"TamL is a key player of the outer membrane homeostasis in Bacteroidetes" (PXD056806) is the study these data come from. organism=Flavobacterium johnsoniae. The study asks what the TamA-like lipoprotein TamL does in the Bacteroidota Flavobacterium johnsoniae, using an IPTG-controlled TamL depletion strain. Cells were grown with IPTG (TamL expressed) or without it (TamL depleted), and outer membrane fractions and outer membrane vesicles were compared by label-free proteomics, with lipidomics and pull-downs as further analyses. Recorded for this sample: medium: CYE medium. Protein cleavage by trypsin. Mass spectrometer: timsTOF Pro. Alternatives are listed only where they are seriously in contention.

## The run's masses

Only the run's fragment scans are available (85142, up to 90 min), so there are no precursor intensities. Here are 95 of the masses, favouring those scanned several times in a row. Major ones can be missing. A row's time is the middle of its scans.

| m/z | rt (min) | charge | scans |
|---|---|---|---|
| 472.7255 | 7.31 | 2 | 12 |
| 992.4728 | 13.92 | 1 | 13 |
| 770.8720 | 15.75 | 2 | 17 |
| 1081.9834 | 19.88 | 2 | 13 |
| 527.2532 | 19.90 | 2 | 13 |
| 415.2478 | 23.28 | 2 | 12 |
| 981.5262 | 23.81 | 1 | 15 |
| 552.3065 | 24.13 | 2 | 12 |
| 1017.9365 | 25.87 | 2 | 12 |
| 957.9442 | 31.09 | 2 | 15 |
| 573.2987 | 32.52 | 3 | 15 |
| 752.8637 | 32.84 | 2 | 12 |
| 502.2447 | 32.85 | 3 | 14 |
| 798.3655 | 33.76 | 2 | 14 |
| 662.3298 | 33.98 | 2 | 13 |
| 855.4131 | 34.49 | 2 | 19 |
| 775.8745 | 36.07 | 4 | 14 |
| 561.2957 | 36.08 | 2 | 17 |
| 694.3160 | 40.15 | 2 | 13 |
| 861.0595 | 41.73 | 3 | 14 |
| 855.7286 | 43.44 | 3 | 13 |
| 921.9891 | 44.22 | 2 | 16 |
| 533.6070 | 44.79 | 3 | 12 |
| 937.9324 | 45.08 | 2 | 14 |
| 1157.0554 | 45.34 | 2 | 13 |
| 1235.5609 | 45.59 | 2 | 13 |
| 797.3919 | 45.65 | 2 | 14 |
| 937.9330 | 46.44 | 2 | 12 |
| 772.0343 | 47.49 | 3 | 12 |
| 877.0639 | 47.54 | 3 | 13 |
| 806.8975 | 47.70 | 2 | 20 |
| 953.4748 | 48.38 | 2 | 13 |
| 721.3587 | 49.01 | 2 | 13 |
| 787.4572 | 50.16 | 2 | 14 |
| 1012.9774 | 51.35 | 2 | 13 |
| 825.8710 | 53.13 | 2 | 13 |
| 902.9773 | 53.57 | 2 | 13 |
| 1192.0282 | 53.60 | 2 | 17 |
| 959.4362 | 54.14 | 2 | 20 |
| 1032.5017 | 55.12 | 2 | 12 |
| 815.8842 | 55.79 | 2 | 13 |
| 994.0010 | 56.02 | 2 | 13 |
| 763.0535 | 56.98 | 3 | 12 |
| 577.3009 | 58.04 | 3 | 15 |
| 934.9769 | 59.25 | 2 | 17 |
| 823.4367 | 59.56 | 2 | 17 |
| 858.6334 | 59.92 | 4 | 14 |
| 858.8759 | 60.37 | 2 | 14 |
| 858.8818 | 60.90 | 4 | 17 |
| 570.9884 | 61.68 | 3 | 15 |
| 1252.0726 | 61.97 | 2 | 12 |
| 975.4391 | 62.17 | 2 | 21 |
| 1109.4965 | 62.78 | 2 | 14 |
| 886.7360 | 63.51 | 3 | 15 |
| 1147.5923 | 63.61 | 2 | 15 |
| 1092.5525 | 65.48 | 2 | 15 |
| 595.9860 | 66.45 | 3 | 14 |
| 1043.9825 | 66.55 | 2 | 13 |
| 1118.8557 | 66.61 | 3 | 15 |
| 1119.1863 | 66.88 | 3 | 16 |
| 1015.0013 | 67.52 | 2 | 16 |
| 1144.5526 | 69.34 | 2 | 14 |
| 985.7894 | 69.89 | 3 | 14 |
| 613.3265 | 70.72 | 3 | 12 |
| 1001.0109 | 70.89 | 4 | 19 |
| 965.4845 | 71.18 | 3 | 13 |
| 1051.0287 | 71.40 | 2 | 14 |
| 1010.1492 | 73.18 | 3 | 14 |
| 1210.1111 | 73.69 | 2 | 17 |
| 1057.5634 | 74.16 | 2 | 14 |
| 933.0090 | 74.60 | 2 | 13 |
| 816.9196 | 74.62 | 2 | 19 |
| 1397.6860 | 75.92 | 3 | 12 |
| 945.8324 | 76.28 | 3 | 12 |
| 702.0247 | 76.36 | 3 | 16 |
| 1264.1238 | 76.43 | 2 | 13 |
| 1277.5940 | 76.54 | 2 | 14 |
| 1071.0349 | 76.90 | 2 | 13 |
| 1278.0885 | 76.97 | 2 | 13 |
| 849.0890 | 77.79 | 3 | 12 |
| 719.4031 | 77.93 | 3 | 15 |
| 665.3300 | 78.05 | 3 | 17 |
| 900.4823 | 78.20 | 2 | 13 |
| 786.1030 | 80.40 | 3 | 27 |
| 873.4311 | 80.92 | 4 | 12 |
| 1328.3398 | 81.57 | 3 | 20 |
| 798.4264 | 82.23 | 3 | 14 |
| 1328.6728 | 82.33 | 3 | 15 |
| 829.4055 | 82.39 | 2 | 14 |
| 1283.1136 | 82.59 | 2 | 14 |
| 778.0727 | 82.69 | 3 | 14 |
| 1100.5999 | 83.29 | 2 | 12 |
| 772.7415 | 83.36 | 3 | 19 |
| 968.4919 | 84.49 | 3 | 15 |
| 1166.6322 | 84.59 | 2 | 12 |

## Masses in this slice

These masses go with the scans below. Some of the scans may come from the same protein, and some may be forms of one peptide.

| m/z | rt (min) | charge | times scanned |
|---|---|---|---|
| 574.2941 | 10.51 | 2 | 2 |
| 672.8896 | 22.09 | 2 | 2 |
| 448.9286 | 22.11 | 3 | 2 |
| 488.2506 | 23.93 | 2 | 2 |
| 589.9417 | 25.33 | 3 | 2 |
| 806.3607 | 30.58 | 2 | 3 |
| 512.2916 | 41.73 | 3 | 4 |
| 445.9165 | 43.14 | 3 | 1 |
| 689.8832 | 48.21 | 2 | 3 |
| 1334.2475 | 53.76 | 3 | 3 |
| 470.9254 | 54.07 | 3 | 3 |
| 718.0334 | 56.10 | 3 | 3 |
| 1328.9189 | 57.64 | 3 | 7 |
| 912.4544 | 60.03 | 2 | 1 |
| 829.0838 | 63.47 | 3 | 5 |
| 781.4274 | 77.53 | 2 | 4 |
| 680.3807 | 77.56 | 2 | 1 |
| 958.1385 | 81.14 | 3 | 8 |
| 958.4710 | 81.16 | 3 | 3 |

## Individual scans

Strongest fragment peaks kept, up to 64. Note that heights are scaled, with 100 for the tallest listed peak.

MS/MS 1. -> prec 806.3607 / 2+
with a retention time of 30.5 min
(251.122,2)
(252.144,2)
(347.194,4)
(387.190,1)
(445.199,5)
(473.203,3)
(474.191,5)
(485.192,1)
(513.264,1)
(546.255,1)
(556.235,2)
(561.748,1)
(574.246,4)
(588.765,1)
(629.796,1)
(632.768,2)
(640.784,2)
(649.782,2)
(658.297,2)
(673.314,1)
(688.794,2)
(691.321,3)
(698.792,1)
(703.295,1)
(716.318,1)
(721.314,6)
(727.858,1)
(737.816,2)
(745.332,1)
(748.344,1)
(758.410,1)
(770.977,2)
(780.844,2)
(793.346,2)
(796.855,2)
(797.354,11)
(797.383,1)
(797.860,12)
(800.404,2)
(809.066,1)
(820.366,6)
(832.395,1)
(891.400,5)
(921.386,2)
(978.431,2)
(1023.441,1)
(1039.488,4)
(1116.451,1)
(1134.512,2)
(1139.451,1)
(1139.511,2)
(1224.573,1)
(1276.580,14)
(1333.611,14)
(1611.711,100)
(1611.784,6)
Call: FMGHTFAETQDEAK [very high]
Protein: Chaperone protein DnaK (dnaK, A5FGL1)
Assignments:
347.194  y(3)
691.321  y(6)
820.366  y(7)
891.400  y(8)
1139.511  y(10)
1276.580  y(11)
1333.611  y(12)
473.203  b(4)
574.246  b(5)
721.314  b(6)
921.386  b(8)
445.199  y(4)-17
673.314  y(6)-18
561.748  y(10)-17(2+)
629.796  y(11)-18(2+)
658.297  y(12)-18(2+)
556.235  b(5)-18
703.295  b(6)-18
688.794  b(12)-18(2+)
251.122  a(2)
797.354  p-18(2+)
797.860  p-17(2+)
1611.711  p

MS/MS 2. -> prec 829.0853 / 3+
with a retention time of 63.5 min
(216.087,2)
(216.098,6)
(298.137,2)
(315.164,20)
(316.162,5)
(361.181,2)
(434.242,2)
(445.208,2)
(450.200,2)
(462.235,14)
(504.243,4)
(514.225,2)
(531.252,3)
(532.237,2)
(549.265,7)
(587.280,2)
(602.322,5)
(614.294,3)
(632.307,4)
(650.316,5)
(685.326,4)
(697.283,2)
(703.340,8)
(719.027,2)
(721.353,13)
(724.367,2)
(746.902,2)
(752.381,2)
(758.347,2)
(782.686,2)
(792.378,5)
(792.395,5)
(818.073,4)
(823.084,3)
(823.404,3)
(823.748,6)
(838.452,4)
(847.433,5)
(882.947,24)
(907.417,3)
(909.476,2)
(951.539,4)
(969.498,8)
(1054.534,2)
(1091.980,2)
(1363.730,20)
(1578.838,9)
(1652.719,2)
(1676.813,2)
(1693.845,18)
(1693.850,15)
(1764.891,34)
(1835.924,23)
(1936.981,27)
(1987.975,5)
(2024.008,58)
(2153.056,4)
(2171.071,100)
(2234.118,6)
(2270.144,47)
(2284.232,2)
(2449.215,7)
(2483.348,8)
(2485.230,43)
Call: SQVFSTAADSQPSVEIHVLQGER [very high]
Protein: Chaperone protein DnaK (dnaK, A5FGL1)
Assignments:
361.181  y(3)
602.322  y(5)
838.452  y(7)
951.539  y(8)
1363.730  y(12)
1578.838  y(14)
1693.850  y(15)
847.433  y(15)(2+)
1764.891  y(16)
882.947  y(16)(2+)
1835.924  y(17)
1936.981  y(18)
2024.008  y(19)
2171.071  y(20)
724.367  y(20)(3+)
2270.144  y(21)
216.098  b(2)
315.164  b(3)
462.235  b(4)
549.265  b(5)
650.316  b(6)
721.353  b(7)
792.395  b(8)
907.417  b(9)
1676.813  y(15)-17
2153.056  y(20)-18
298.137  b(3)-17
445.208  b(4)-17
531.252  b(5)-18
532.237  b(5)-17
632.307  b(6)-18
703.340  b(7)-18
1054.534  b(20)-17(2+)
434.242  a(4)
823.084  p-18(3+)
823.404  p-17(3+)
2485.230  p

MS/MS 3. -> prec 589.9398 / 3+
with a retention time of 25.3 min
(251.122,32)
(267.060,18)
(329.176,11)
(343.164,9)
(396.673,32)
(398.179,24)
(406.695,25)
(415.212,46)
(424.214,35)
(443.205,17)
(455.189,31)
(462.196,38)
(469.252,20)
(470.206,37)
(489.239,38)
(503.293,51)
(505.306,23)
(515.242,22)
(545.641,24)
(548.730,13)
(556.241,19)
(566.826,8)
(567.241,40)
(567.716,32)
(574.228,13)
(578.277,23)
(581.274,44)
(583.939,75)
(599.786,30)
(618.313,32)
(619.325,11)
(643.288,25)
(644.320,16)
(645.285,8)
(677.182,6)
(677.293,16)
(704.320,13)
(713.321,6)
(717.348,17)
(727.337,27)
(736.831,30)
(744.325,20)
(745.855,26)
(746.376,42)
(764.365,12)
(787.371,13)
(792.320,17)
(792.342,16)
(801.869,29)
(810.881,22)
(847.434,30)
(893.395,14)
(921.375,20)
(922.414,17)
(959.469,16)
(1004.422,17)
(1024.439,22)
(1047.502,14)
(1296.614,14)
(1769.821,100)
Against scan 1, this peptide measures about 156.09 Da heavier. Shared peaks include scan 1's b(8). Shifted by that mass: scan 1's y(3) to 503.293 (y(4) here), y(8) to 1047.502 (y(9) here).
Call: FMGHTFAETQDEAKR [very high]
Protein: Chaperone protein DnaK (dnaK, A5FGL1)
Assignments:
503.293  y(4)
618.313  y(5)
746.376  y(6)
847.434  y(7)
424.214  y(7)(2+)
1047.502  y(9)
810.881  y(14)(2+)
792.342  b(7)
396.673  b(7)(2+)
921.375  b(8)
415.212  y(7)-18(2+)
515.242  y(9)-18(2+)
736.831  y(13)-17(2+)
801.869  y(14)-18(2+)
455.189  b(4)-18
556.241  b(5)-18
1004.422  b(9)-18
567.241  b(10)-17(2+)
251.122  a(2)
893.395  a(8)
583.939  p-18(3+)
443.205  int. GHTF

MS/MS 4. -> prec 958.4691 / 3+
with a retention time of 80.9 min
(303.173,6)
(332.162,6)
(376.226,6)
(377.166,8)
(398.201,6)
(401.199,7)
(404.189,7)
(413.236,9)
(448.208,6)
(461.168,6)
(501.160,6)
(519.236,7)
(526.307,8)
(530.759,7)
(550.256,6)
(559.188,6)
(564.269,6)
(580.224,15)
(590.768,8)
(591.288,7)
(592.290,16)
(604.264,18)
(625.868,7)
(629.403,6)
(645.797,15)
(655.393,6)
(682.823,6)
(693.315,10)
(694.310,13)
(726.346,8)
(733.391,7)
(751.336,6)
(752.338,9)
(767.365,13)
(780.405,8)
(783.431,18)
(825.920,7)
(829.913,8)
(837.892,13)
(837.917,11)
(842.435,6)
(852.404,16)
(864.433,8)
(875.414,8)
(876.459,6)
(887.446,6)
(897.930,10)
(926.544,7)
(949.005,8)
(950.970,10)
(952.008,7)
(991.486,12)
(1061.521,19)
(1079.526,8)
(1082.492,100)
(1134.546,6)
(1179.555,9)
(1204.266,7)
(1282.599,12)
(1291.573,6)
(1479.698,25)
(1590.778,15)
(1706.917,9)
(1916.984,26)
Call: TAEDYLGQTVTEAVITVPAYFN[Deamidated]DAQR [low]; or TAEDYLGQTVTEAVITVPAYFNDAQ[Deamidated]R [very low]
The site of the modification is ambiguous.
Protein: Chaperone protein DnaK (dnaK, A5FGL1)
Assignments, taking the likeliest candidate:
303.173  y(2)
604.264  y(5)
751.336  y(6)
1082.492  y(9)
591.288  y(10)(2+)
1282.599  y(11)
580.224  b(5)
693.315  b(6)
1179.555  b(11)
1291.573  b(12)-17
332.162  int. PAY
413.236  int. EAVI

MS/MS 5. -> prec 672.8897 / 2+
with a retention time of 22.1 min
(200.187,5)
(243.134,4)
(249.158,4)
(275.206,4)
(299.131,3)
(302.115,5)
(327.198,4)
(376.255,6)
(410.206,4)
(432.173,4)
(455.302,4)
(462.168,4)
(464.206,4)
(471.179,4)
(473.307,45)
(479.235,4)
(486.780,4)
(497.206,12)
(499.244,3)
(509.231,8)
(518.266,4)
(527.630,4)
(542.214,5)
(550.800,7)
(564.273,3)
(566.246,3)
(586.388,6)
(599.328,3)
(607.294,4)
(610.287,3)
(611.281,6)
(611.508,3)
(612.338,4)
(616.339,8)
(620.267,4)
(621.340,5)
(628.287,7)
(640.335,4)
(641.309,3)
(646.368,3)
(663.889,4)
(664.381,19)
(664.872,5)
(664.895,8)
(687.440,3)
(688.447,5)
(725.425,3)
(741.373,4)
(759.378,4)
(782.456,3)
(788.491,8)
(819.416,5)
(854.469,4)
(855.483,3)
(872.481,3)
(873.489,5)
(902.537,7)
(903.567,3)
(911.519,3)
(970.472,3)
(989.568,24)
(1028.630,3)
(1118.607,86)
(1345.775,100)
Call: LIESNTTIPTKK [very high]
Protein: Chaperone protein DnaK (dnaK, A5FGL1)
Assignments:
275.206  y(2)
376.255  y(3)
473.307  y(4)
586.388  y(5)
687.440  y(6)
788.491  y(7)
902.537  y(8)
989.568  y(9)
1118.607  y(10)
616.339  y(11)(2+)
759.378  b(7)
872.481  b(8)
455.302  y(4)-18
486.780  y(9)-17(2+)
550.800  y(10)-18(2+)
640.335  b(6)-18
641.309  b(6)-17
741.373  b(7)-18
854.469  b(8)-18
663.889  p-18(2+)
664.381  p-17(2+)
243.134  int. IE
432.173  int. ESNT

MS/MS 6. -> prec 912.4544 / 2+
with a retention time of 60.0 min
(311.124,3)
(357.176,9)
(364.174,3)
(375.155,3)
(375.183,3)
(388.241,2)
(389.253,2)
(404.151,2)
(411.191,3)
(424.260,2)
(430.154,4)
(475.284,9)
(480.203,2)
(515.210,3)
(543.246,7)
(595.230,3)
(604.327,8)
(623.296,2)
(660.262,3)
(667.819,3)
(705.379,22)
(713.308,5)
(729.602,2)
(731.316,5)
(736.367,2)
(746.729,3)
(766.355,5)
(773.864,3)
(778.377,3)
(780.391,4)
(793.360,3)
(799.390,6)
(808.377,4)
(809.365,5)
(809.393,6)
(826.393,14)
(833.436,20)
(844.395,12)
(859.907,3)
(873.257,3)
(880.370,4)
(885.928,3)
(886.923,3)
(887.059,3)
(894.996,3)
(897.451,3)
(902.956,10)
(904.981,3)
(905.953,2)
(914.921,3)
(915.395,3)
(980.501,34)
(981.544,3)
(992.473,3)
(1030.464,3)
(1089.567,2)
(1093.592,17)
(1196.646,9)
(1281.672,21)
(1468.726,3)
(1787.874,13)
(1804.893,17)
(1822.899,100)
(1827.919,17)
Call: LNEADSTIFQTESQLK [very high]
Protein: Chaperone protein DnaK (dnaK, A5FGL1)
Assignments:
475.284  y(4)
604.327  y(5)
705.379  y(6)
833.436  y(7)
980.501  y(8)
1093.592  y(9)
1281.672  y(11)
357.176  b(3)
543.246  b(5)
731.316  b(7)
844.395  b(8)
411.191  b(4)-17
713.308  b(7)-18
826.393  b(8)-18
430.154  int. NEAD

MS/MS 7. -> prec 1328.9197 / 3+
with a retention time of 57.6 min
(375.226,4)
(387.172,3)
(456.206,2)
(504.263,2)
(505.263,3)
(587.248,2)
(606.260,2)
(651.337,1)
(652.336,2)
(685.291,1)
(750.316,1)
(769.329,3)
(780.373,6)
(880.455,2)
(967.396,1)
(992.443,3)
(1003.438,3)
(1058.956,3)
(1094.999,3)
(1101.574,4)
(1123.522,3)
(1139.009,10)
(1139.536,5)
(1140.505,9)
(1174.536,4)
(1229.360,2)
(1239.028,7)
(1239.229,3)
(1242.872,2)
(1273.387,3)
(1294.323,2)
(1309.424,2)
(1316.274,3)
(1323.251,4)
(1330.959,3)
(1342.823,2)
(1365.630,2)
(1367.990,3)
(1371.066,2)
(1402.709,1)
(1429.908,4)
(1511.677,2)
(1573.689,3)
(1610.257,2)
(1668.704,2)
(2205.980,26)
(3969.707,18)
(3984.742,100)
Call: TATEAMYAQGGDQGQQAAPQQEQSGDNVEDVEFEEVK [high]
Protein: Chaperone protein DnaK (dnaK, A5FGL1)
Assignments:
375.226  y(3)
504.263  y(4)
651.337  y(5)
780.373  y(6)
1123.522  y(9)
2205.980  y(19)
1139.009  y(20)(2+)
1174.536  y(21)(2+)
1573.689  y(29)(2+)
1094.999  y(19)-17(2+)
456.206  b(5)-18
587.248  b(6)-18
750.316  b(7)-18
1323.251  p-17(3+)
3984.742  p

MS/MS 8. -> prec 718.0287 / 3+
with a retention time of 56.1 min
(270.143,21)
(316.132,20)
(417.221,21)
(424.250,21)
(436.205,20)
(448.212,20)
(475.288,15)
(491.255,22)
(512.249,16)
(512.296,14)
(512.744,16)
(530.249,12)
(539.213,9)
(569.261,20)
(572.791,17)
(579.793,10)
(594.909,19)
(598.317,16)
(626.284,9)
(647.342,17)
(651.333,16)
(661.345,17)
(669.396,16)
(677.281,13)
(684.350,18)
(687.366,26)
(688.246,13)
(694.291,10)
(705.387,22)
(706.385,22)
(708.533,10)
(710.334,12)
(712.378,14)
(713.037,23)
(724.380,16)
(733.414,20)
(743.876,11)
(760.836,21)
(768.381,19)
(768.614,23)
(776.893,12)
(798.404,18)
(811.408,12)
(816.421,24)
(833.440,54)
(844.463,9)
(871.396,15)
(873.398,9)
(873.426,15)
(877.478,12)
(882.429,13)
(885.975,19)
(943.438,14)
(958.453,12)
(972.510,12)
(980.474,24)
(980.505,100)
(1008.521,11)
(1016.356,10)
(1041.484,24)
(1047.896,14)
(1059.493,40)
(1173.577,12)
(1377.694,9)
Against scan 6, the neutral mass is about 328.17 Da heavier. The peaks in common include that scan's y(4), y(6), y(7) and y(8). Moved by the same mass: scan 6's b(7) to 1059.493 (b(10) here).
Call: AEKLNEADSTIFQTESQLK [high]
Protein: Chaperone protein DnaK (dnaK, A5FGL1)
Assignments:
475.288  y(4)
705.387  y(6)
833.440  y(7)
417.221  y(7)(2+)
980.505  y(8)
436.205  b(8)(2+)
958.453  b(9)
1059.493  b(10)
530.249  b(10)(2+)
687.366  y(6)-18
816.421  y(7)-17
424.250  b(4)-18
270.143  b(5)-17(2+)
1041.484  b(10)-18
651.333  b(12)-18(2+)

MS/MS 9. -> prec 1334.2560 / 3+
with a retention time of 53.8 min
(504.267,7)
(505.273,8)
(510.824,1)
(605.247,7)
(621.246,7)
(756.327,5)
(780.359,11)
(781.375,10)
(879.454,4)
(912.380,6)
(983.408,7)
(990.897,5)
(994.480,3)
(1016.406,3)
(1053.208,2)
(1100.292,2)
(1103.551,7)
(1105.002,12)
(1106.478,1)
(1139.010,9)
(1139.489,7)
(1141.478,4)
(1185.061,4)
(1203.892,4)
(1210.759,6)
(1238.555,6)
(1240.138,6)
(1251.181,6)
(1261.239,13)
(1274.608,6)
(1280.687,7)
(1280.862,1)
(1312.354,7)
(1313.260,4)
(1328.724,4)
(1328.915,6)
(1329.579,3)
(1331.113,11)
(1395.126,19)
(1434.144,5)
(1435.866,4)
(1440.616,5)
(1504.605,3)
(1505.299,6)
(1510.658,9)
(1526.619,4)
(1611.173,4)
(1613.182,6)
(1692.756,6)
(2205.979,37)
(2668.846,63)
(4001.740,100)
Relative to scan 7, this peptide measures about 16.01 Da heavier. Recurring here: scan 7's y(4), y(19) and y(20)(2+).
Call: TATEAM[Oxidation]YAQGGDQGQQAAPQQEQSGDNVEDVEFEEVK [high]
Protein: Chaperone protein DnaK (dnaK, A5FGL1)
Assignments:
504.267  y(4)
879.454  y(7)
994.480  y(8)
2205.979  y(19)
1139.010  y(20)(2+)
1238.555  y(22)(2+)
1331.113  y(24)(2+)
1395.126  y(25)(2+)
621.246  b(6)
983.408  b(9)
1106.478  y(9)-17

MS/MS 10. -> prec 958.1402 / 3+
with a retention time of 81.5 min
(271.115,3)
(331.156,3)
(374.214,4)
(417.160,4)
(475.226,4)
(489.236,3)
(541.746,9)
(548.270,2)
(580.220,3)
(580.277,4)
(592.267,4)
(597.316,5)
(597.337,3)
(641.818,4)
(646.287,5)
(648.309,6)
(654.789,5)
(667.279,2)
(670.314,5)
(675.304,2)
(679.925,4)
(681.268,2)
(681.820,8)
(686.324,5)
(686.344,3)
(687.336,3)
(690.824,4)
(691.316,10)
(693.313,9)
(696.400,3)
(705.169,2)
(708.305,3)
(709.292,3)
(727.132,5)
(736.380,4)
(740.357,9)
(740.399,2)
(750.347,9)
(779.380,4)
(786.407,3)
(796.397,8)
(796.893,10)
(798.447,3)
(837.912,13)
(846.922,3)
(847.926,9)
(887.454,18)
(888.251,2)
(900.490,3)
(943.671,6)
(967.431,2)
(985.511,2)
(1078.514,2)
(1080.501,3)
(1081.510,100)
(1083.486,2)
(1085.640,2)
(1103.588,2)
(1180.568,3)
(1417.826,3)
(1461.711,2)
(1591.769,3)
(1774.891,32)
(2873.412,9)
Call: TAEDYLGQTVTEAVITVPAYFNDAQR [high]
Protein: Chaperone protein DnaK (dnaK, A5FGL1)
Assignments:
374.214  y(3)
489.236  y(4)
750.347  y(6)
1081.510  y(9)
1180.568  y(10)
417.160  b(4)
580.220  b(5)
693.313  b(6)
1078.514  b(10)
1591.769  b(15)
967.431  y(8)-17
675.304  b(6)-18
1774.891  b(17)-17

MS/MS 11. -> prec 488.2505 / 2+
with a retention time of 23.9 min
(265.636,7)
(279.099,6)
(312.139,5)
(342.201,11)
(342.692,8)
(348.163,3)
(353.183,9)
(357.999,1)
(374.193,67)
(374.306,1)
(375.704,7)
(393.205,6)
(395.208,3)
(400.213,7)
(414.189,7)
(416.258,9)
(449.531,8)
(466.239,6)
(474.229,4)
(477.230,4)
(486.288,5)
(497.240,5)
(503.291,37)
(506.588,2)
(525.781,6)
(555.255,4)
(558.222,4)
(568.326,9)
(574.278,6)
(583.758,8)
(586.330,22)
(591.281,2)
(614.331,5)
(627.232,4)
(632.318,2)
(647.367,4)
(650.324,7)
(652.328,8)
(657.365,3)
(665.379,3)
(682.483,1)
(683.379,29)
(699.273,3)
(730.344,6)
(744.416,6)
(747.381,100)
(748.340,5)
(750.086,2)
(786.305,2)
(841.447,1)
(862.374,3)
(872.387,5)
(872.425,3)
Call: LDPM[Oxidation]SLQR [very high]
Protein: Chaperone protein DnaK (dnaK, A5FGL1)
Assignments:
416.258  y(3)
503.291  y(4)
650.324  y(5)
747.381  y(6)
374.193  y(6)(2+)
586.330  y(5)-64
632.318  y(5)-18
683.379  y(6)-64
730.344  y(6)-17

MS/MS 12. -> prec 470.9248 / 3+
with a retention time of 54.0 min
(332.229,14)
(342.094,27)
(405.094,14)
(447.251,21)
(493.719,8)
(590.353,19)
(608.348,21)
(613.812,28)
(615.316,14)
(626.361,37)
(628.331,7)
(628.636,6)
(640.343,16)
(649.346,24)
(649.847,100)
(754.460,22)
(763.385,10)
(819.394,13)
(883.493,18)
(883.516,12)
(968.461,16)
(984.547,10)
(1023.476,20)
Call: IADEVEKFFGKK [very high]
Protein: Chaperone protein DnaK (dnaK, A5FGL1)
Assignments:
332.229  y(3)
626.361  y(5)
754.460  y(6)
883.493  y(7)
613.812  y(10)(2+)
649.346  y(11)(2+)
640.343  y(11)-18(2+)

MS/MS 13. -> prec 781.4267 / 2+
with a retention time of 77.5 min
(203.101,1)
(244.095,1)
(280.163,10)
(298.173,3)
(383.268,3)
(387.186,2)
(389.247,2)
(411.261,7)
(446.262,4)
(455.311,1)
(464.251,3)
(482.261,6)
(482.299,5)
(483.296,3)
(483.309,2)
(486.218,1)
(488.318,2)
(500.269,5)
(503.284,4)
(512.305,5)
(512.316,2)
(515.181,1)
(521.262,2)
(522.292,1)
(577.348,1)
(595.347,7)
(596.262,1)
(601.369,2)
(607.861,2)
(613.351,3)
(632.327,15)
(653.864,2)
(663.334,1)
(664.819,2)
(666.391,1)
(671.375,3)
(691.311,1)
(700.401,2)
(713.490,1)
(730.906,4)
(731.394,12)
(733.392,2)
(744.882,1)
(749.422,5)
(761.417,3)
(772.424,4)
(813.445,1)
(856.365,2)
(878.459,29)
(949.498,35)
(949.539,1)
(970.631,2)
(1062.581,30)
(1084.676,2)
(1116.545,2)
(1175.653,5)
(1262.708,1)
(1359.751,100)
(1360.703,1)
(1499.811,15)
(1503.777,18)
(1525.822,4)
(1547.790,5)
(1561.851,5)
Call: TTPSIIAFVEGGEIK [very high]
Protein: Chaperone protein DnaK (dnaK, A5FGL1)
Assignments:
389.247  y(3)
446.262  y(4)
503.284  y(5)
632.327  y(6)
731.394  y(7)
878.459  y(8)
949.498  y(9)
1062.581  y(10)
1175.653  y(11)
1262.708  y(12)
1359.751  y(13)
730.906  y(14)(2+)
203.101  b(2)
387.186  b(4)
500.269  b(5)
613.351  b(6)
671.375  y(13)-18(2+)
482.261  b(5)-18
595.347  b(6)-18
666.391  b(7)-18
813.445  b(8)-18
772.424  p-18(2+)
1561.851  p
244.095  int. EGG
280.163  int. PSI-18
298.173  int. PSI
411.261  int. PSII
482.299  int. PSIIA

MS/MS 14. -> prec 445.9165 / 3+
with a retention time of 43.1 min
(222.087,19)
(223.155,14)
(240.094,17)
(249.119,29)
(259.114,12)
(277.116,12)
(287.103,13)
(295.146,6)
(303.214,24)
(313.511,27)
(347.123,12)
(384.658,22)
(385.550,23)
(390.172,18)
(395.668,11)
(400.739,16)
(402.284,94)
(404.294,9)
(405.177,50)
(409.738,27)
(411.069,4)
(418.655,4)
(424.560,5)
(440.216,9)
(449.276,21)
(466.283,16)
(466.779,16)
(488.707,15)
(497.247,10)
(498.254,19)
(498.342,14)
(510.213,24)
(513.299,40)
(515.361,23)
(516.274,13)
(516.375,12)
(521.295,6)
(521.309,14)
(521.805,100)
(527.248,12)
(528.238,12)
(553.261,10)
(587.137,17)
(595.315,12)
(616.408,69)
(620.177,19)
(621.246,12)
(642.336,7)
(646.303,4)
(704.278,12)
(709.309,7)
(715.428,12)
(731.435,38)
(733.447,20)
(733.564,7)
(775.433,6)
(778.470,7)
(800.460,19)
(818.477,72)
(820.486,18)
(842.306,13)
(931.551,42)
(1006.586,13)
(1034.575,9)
Call: FEQLSDTLVKR [very high]
Protein: Chaperone protein DnaK (dnaK, A5FGL1)
Assignments:
303.214  y(2)
402.284  y(3)
515.361  y(4)
616.408  y(5)
731.435  y(6)
818.477  y(7)
409.738  y(7)(2+)
931.551  y(8)
466.283  y(8)(2+)
277.116  b(2)
405.177  b(3)
498.342  y(4)-17
800.460  y(7)-18
400.739  y(7)-18(2+)
521.309  y(9)-18(2+)
521.805  y(9)-17(2+)
249.119  a(2)

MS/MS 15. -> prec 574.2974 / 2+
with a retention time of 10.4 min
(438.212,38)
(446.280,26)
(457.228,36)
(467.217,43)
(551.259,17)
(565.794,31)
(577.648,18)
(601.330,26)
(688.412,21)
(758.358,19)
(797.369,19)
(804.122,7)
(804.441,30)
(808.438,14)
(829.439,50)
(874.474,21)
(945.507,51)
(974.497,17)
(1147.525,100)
Call: AMAADNKTIGR [high]
Protein: Chaperone protein DnaK (dnaK, A5FGL1)
Assignments:
446.280  y(4)
688.412  y(6)
874.474  y(8)
945.507  y(9)
565.794  p-17(2+)

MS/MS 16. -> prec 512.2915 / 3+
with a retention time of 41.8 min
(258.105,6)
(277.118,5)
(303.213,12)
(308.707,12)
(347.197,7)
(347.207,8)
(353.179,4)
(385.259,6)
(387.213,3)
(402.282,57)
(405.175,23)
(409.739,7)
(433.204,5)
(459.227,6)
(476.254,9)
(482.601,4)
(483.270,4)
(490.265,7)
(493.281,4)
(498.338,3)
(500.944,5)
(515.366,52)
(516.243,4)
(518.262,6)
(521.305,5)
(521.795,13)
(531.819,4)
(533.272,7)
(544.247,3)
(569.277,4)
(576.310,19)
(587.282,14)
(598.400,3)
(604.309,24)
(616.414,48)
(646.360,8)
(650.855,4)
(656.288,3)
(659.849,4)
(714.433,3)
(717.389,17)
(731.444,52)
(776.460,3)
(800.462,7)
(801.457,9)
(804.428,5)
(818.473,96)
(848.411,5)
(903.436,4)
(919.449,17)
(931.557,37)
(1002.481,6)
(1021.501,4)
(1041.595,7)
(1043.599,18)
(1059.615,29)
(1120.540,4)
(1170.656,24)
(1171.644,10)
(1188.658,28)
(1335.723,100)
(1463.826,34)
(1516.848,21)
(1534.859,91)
Against scan 14, this peptide measures about 199.13 Da heavier. The peaks in common include scan 14's y(2), y(3), y(4), y(5), y(6), y(7), y(7)(2+) and y(8). Moved by the same mass: that scan's b(3) to 604.309 (b(5) here).
Call: AKFEQLSDTLVKR [very high]
Protein: Chaperone protein DnaK (dnaK, A5FGL1)
Assignments:
303.213  y(2)
402.282  y(3)
515.366  y(4)
616.414  y(5)
308.707  y(5)(2+)
731.444  y(6)
818.473  y(7)
409.739  y(7)(2+)
931.557  y(8)
1059.615  y(9)
1188.658  y(10)
1335.723  y(11)
1463.826  y(12)
347.207  b(3)
476.254  b(4)
604.309  b(5)
717.389  b(6)
804.428  b(7)
919.449  b(8)
385.259  y(3)-17
498.338  y(4)-17
598.400  y(5)-18
800.462  y(7)-18
801.457  y(7)-17
1041.595  y(9)-18
521.305  y(9)-18(2+)
521.795  y(9)-17(2+)
1170.656  y(10)-18
1171.644  y(10)-17
659.849  y(11)-17(2+)
459.227  b(4)-17
587.282  b(5)-17
1002.481  b(9)-18
576.310  a(5)
1534.859  p
277.118  int. FE
405.175  int. FEQ
518.262  int. FEQL
533.272  int. KFEQ

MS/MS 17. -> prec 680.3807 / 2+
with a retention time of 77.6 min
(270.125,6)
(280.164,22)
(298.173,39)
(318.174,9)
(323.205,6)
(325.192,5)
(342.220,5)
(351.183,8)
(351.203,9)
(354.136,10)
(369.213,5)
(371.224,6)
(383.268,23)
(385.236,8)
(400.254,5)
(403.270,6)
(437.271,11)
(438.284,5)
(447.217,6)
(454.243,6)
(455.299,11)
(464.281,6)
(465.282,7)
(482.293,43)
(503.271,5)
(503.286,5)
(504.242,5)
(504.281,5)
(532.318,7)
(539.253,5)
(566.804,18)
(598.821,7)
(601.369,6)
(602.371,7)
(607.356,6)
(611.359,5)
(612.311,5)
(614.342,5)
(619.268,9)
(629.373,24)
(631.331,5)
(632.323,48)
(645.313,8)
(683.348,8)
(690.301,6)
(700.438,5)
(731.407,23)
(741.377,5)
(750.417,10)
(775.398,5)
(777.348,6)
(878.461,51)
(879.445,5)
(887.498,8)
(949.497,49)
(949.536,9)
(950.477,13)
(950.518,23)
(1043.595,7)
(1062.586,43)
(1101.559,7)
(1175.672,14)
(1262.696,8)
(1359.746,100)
Relative to scan 13, this peptide measures about 202.09 Da lighter. Shared peaks include scan 13's y(5), y(6), y(7), y(8), y(9), y(10), y(11) and y(12). Moved by the same mass: scan 13's b(5) to 298.173 (b(3) here).
Call: PSIIAFVEGGEIK [very high]
Protein: Chaperone protein DnaK (dnaK, A5FGL1)
Assignments:
503.286  y(5)
632.323  y(6)
731.407  y(7)
878.461  y(8)
949.497  y(9)
1062.586  y(10)
1175.672  y(11)
1262.696  y(12)
298.173  b(3)
482.293  b(5)
629.373  b(6)
371.224  y(3)-18
280.164  b(3)-18
464.281  b(5)-18
611.359  b(6)-18
601.369  a(6)
1359.746  p

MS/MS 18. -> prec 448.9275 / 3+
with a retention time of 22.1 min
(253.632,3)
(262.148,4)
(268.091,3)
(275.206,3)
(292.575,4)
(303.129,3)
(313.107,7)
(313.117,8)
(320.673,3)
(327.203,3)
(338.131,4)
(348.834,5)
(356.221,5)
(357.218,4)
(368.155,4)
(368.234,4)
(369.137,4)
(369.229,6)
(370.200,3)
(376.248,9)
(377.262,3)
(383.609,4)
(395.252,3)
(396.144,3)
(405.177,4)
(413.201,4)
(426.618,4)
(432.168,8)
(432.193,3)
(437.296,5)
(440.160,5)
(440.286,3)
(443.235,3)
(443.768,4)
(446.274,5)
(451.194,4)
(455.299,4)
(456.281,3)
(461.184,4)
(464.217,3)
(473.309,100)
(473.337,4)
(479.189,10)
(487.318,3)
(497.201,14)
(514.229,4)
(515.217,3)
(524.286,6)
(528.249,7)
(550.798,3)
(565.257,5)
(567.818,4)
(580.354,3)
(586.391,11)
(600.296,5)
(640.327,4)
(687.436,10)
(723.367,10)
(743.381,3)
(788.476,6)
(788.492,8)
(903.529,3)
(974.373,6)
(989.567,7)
Same neutral mass as scan 5, at another charge and at about the same time. The peaks in common include scan 5's y(2), y(3), y(4), y(5), y(6), y(7) and y(9).
Call: LIESNTTIPTKK [very high]
Protein: Chaperone protein DnaK (dnaK, A5FGL1)
Assignments:
275.206  y(2)
376.248  y(3)
473.309  y(4)
586.391  y(5)
687.436  y(6)
788.492  y(7)
989.567  y(9)
356.221  b(3)
455.299  y(4)-18
456.281  y(4)-17
550.798  y(10)-18(2+)
640.327  b(6)-18
303.129  int. SNT
327.203  int. PTK
440.286  int. IPTK

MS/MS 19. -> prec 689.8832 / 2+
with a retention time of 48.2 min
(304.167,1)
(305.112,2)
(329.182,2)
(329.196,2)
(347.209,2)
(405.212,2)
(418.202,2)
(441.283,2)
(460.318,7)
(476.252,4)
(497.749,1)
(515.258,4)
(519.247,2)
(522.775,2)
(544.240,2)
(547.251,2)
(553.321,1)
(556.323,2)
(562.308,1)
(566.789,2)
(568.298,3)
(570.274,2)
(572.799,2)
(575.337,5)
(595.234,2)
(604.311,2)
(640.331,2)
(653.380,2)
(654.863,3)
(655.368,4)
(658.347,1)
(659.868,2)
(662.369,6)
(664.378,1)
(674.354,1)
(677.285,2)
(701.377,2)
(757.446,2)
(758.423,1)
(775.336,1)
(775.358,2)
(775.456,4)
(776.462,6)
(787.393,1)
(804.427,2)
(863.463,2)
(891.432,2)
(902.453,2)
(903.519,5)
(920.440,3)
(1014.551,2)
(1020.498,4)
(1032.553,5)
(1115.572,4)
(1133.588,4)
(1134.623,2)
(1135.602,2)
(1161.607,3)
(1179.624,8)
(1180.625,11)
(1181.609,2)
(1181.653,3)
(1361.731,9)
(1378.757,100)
Against scan 16, this peptide measures about 156.10 Da lighter. The peaks in common include scan 16's b(3), b(4), b(5) and b(7). Moved by the same mass: that scan's y(5) to 460.318 (y(4) here), y(6) to 575.337 (y(5) here), y(7) to 662.369 (y(6) here), y(8) to 775.456 (y(7) here), y(9) to 903.519 (y(8) here).
Call: AKFEQLSDTLVK [very high]
Protein: Chaperone protein DnaK (dnaK, A5FGL1)
Assignments:
460.318  y(4)
575.337  y(5)
662.369  y(6)
775.456  y(7)
903.519  y(8)
1032.553  y(9)
1179.624  y(10)
347.209  b(3)
476.252  b(4)
604.311  b(5)
804.427  b(7)
1020.498  b(9)
1133.588  b(10)
757.446  y(7)-18
758.423  y(7)-17
1014.551  y(9)-18
1161.607  y(10)-18
329.196  b(3)-18
787.393  b(7)-17
1115.572  b(10)-18
1378.757  p
329.182  int. QLS
405.212  int. KFE
1180.625  y(10) iso1

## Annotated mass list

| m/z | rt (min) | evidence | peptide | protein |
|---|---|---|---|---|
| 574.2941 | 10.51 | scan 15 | AMAADNKTIGR | dnaK |
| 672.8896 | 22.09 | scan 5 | LIESNTTIPTKK | dnaK |
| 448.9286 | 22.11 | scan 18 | LIESNTTIPTKK | dnaK |
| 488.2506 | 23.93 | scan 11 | LDPM[Oxidation]SLQR | dnaK |
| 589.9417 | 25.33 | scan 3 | FMGHTFAETQDEAKR | dnaK |
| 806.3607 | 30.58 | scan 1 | FMGHTFAETQDEAK | dnaK |
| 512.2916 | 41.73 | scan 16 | AKFEQLSDTLVKR | dnaK |
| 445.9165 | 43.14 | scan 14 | FEQLSDTLVKR | dnaK |
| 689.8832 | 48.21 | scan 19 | AKFEQLSDTLVK | dnaK |
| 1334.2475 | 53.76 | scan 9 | TATEAM[Oxidation]YAQGGDQGQQAAPQQEQSGDNVEDVEFEEVK | dnaK |
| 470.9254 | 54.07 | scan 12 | IADEVEKFFGKK | dnaK |
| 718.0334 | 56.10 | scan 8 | AEKLNEADSTIFQTESQLK | dnaK |
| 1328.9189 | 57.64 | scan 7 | TATEAMYAQGGDQGQQAAPQQEQSGDNVEDVEFEEVK | dnaK |
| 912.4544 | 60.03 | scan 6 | LNEADSTIFQTESQLK | dnaK |
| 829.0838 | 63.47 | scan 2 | SQVFSTAADSQPSVEIHVLQGER | dnaK |
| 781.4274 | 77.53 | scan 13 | TTPSIIAFVEGGEIK | dnaK |
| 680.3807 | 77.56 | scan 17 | PSIIAFVEGGEIK | dnaK |
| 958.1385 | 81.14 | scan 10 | TAEDYLGQTVTEAVITVPAYFNDAQR | dnaK |
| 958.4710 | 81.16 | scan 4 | TAEDYLGQTVTEAVITVPAYFN[Deamidated]DAQR (site uncertain) | dnaK |

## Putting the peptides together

- Scans 1, 2, 3, 4, 5, 6, 7, 8, 9, 10, 11, 12, 13, 14, 15, 16, 17, 18 and 19: 16 peptides of Chaperone protein DnaK (dnaK, A5FGL1). These scans cover residues 35-49, 72-86, 124-149, 248-255, 297-309, 343-354, 405-450, 527-545 and 591-627 of its 627 residues.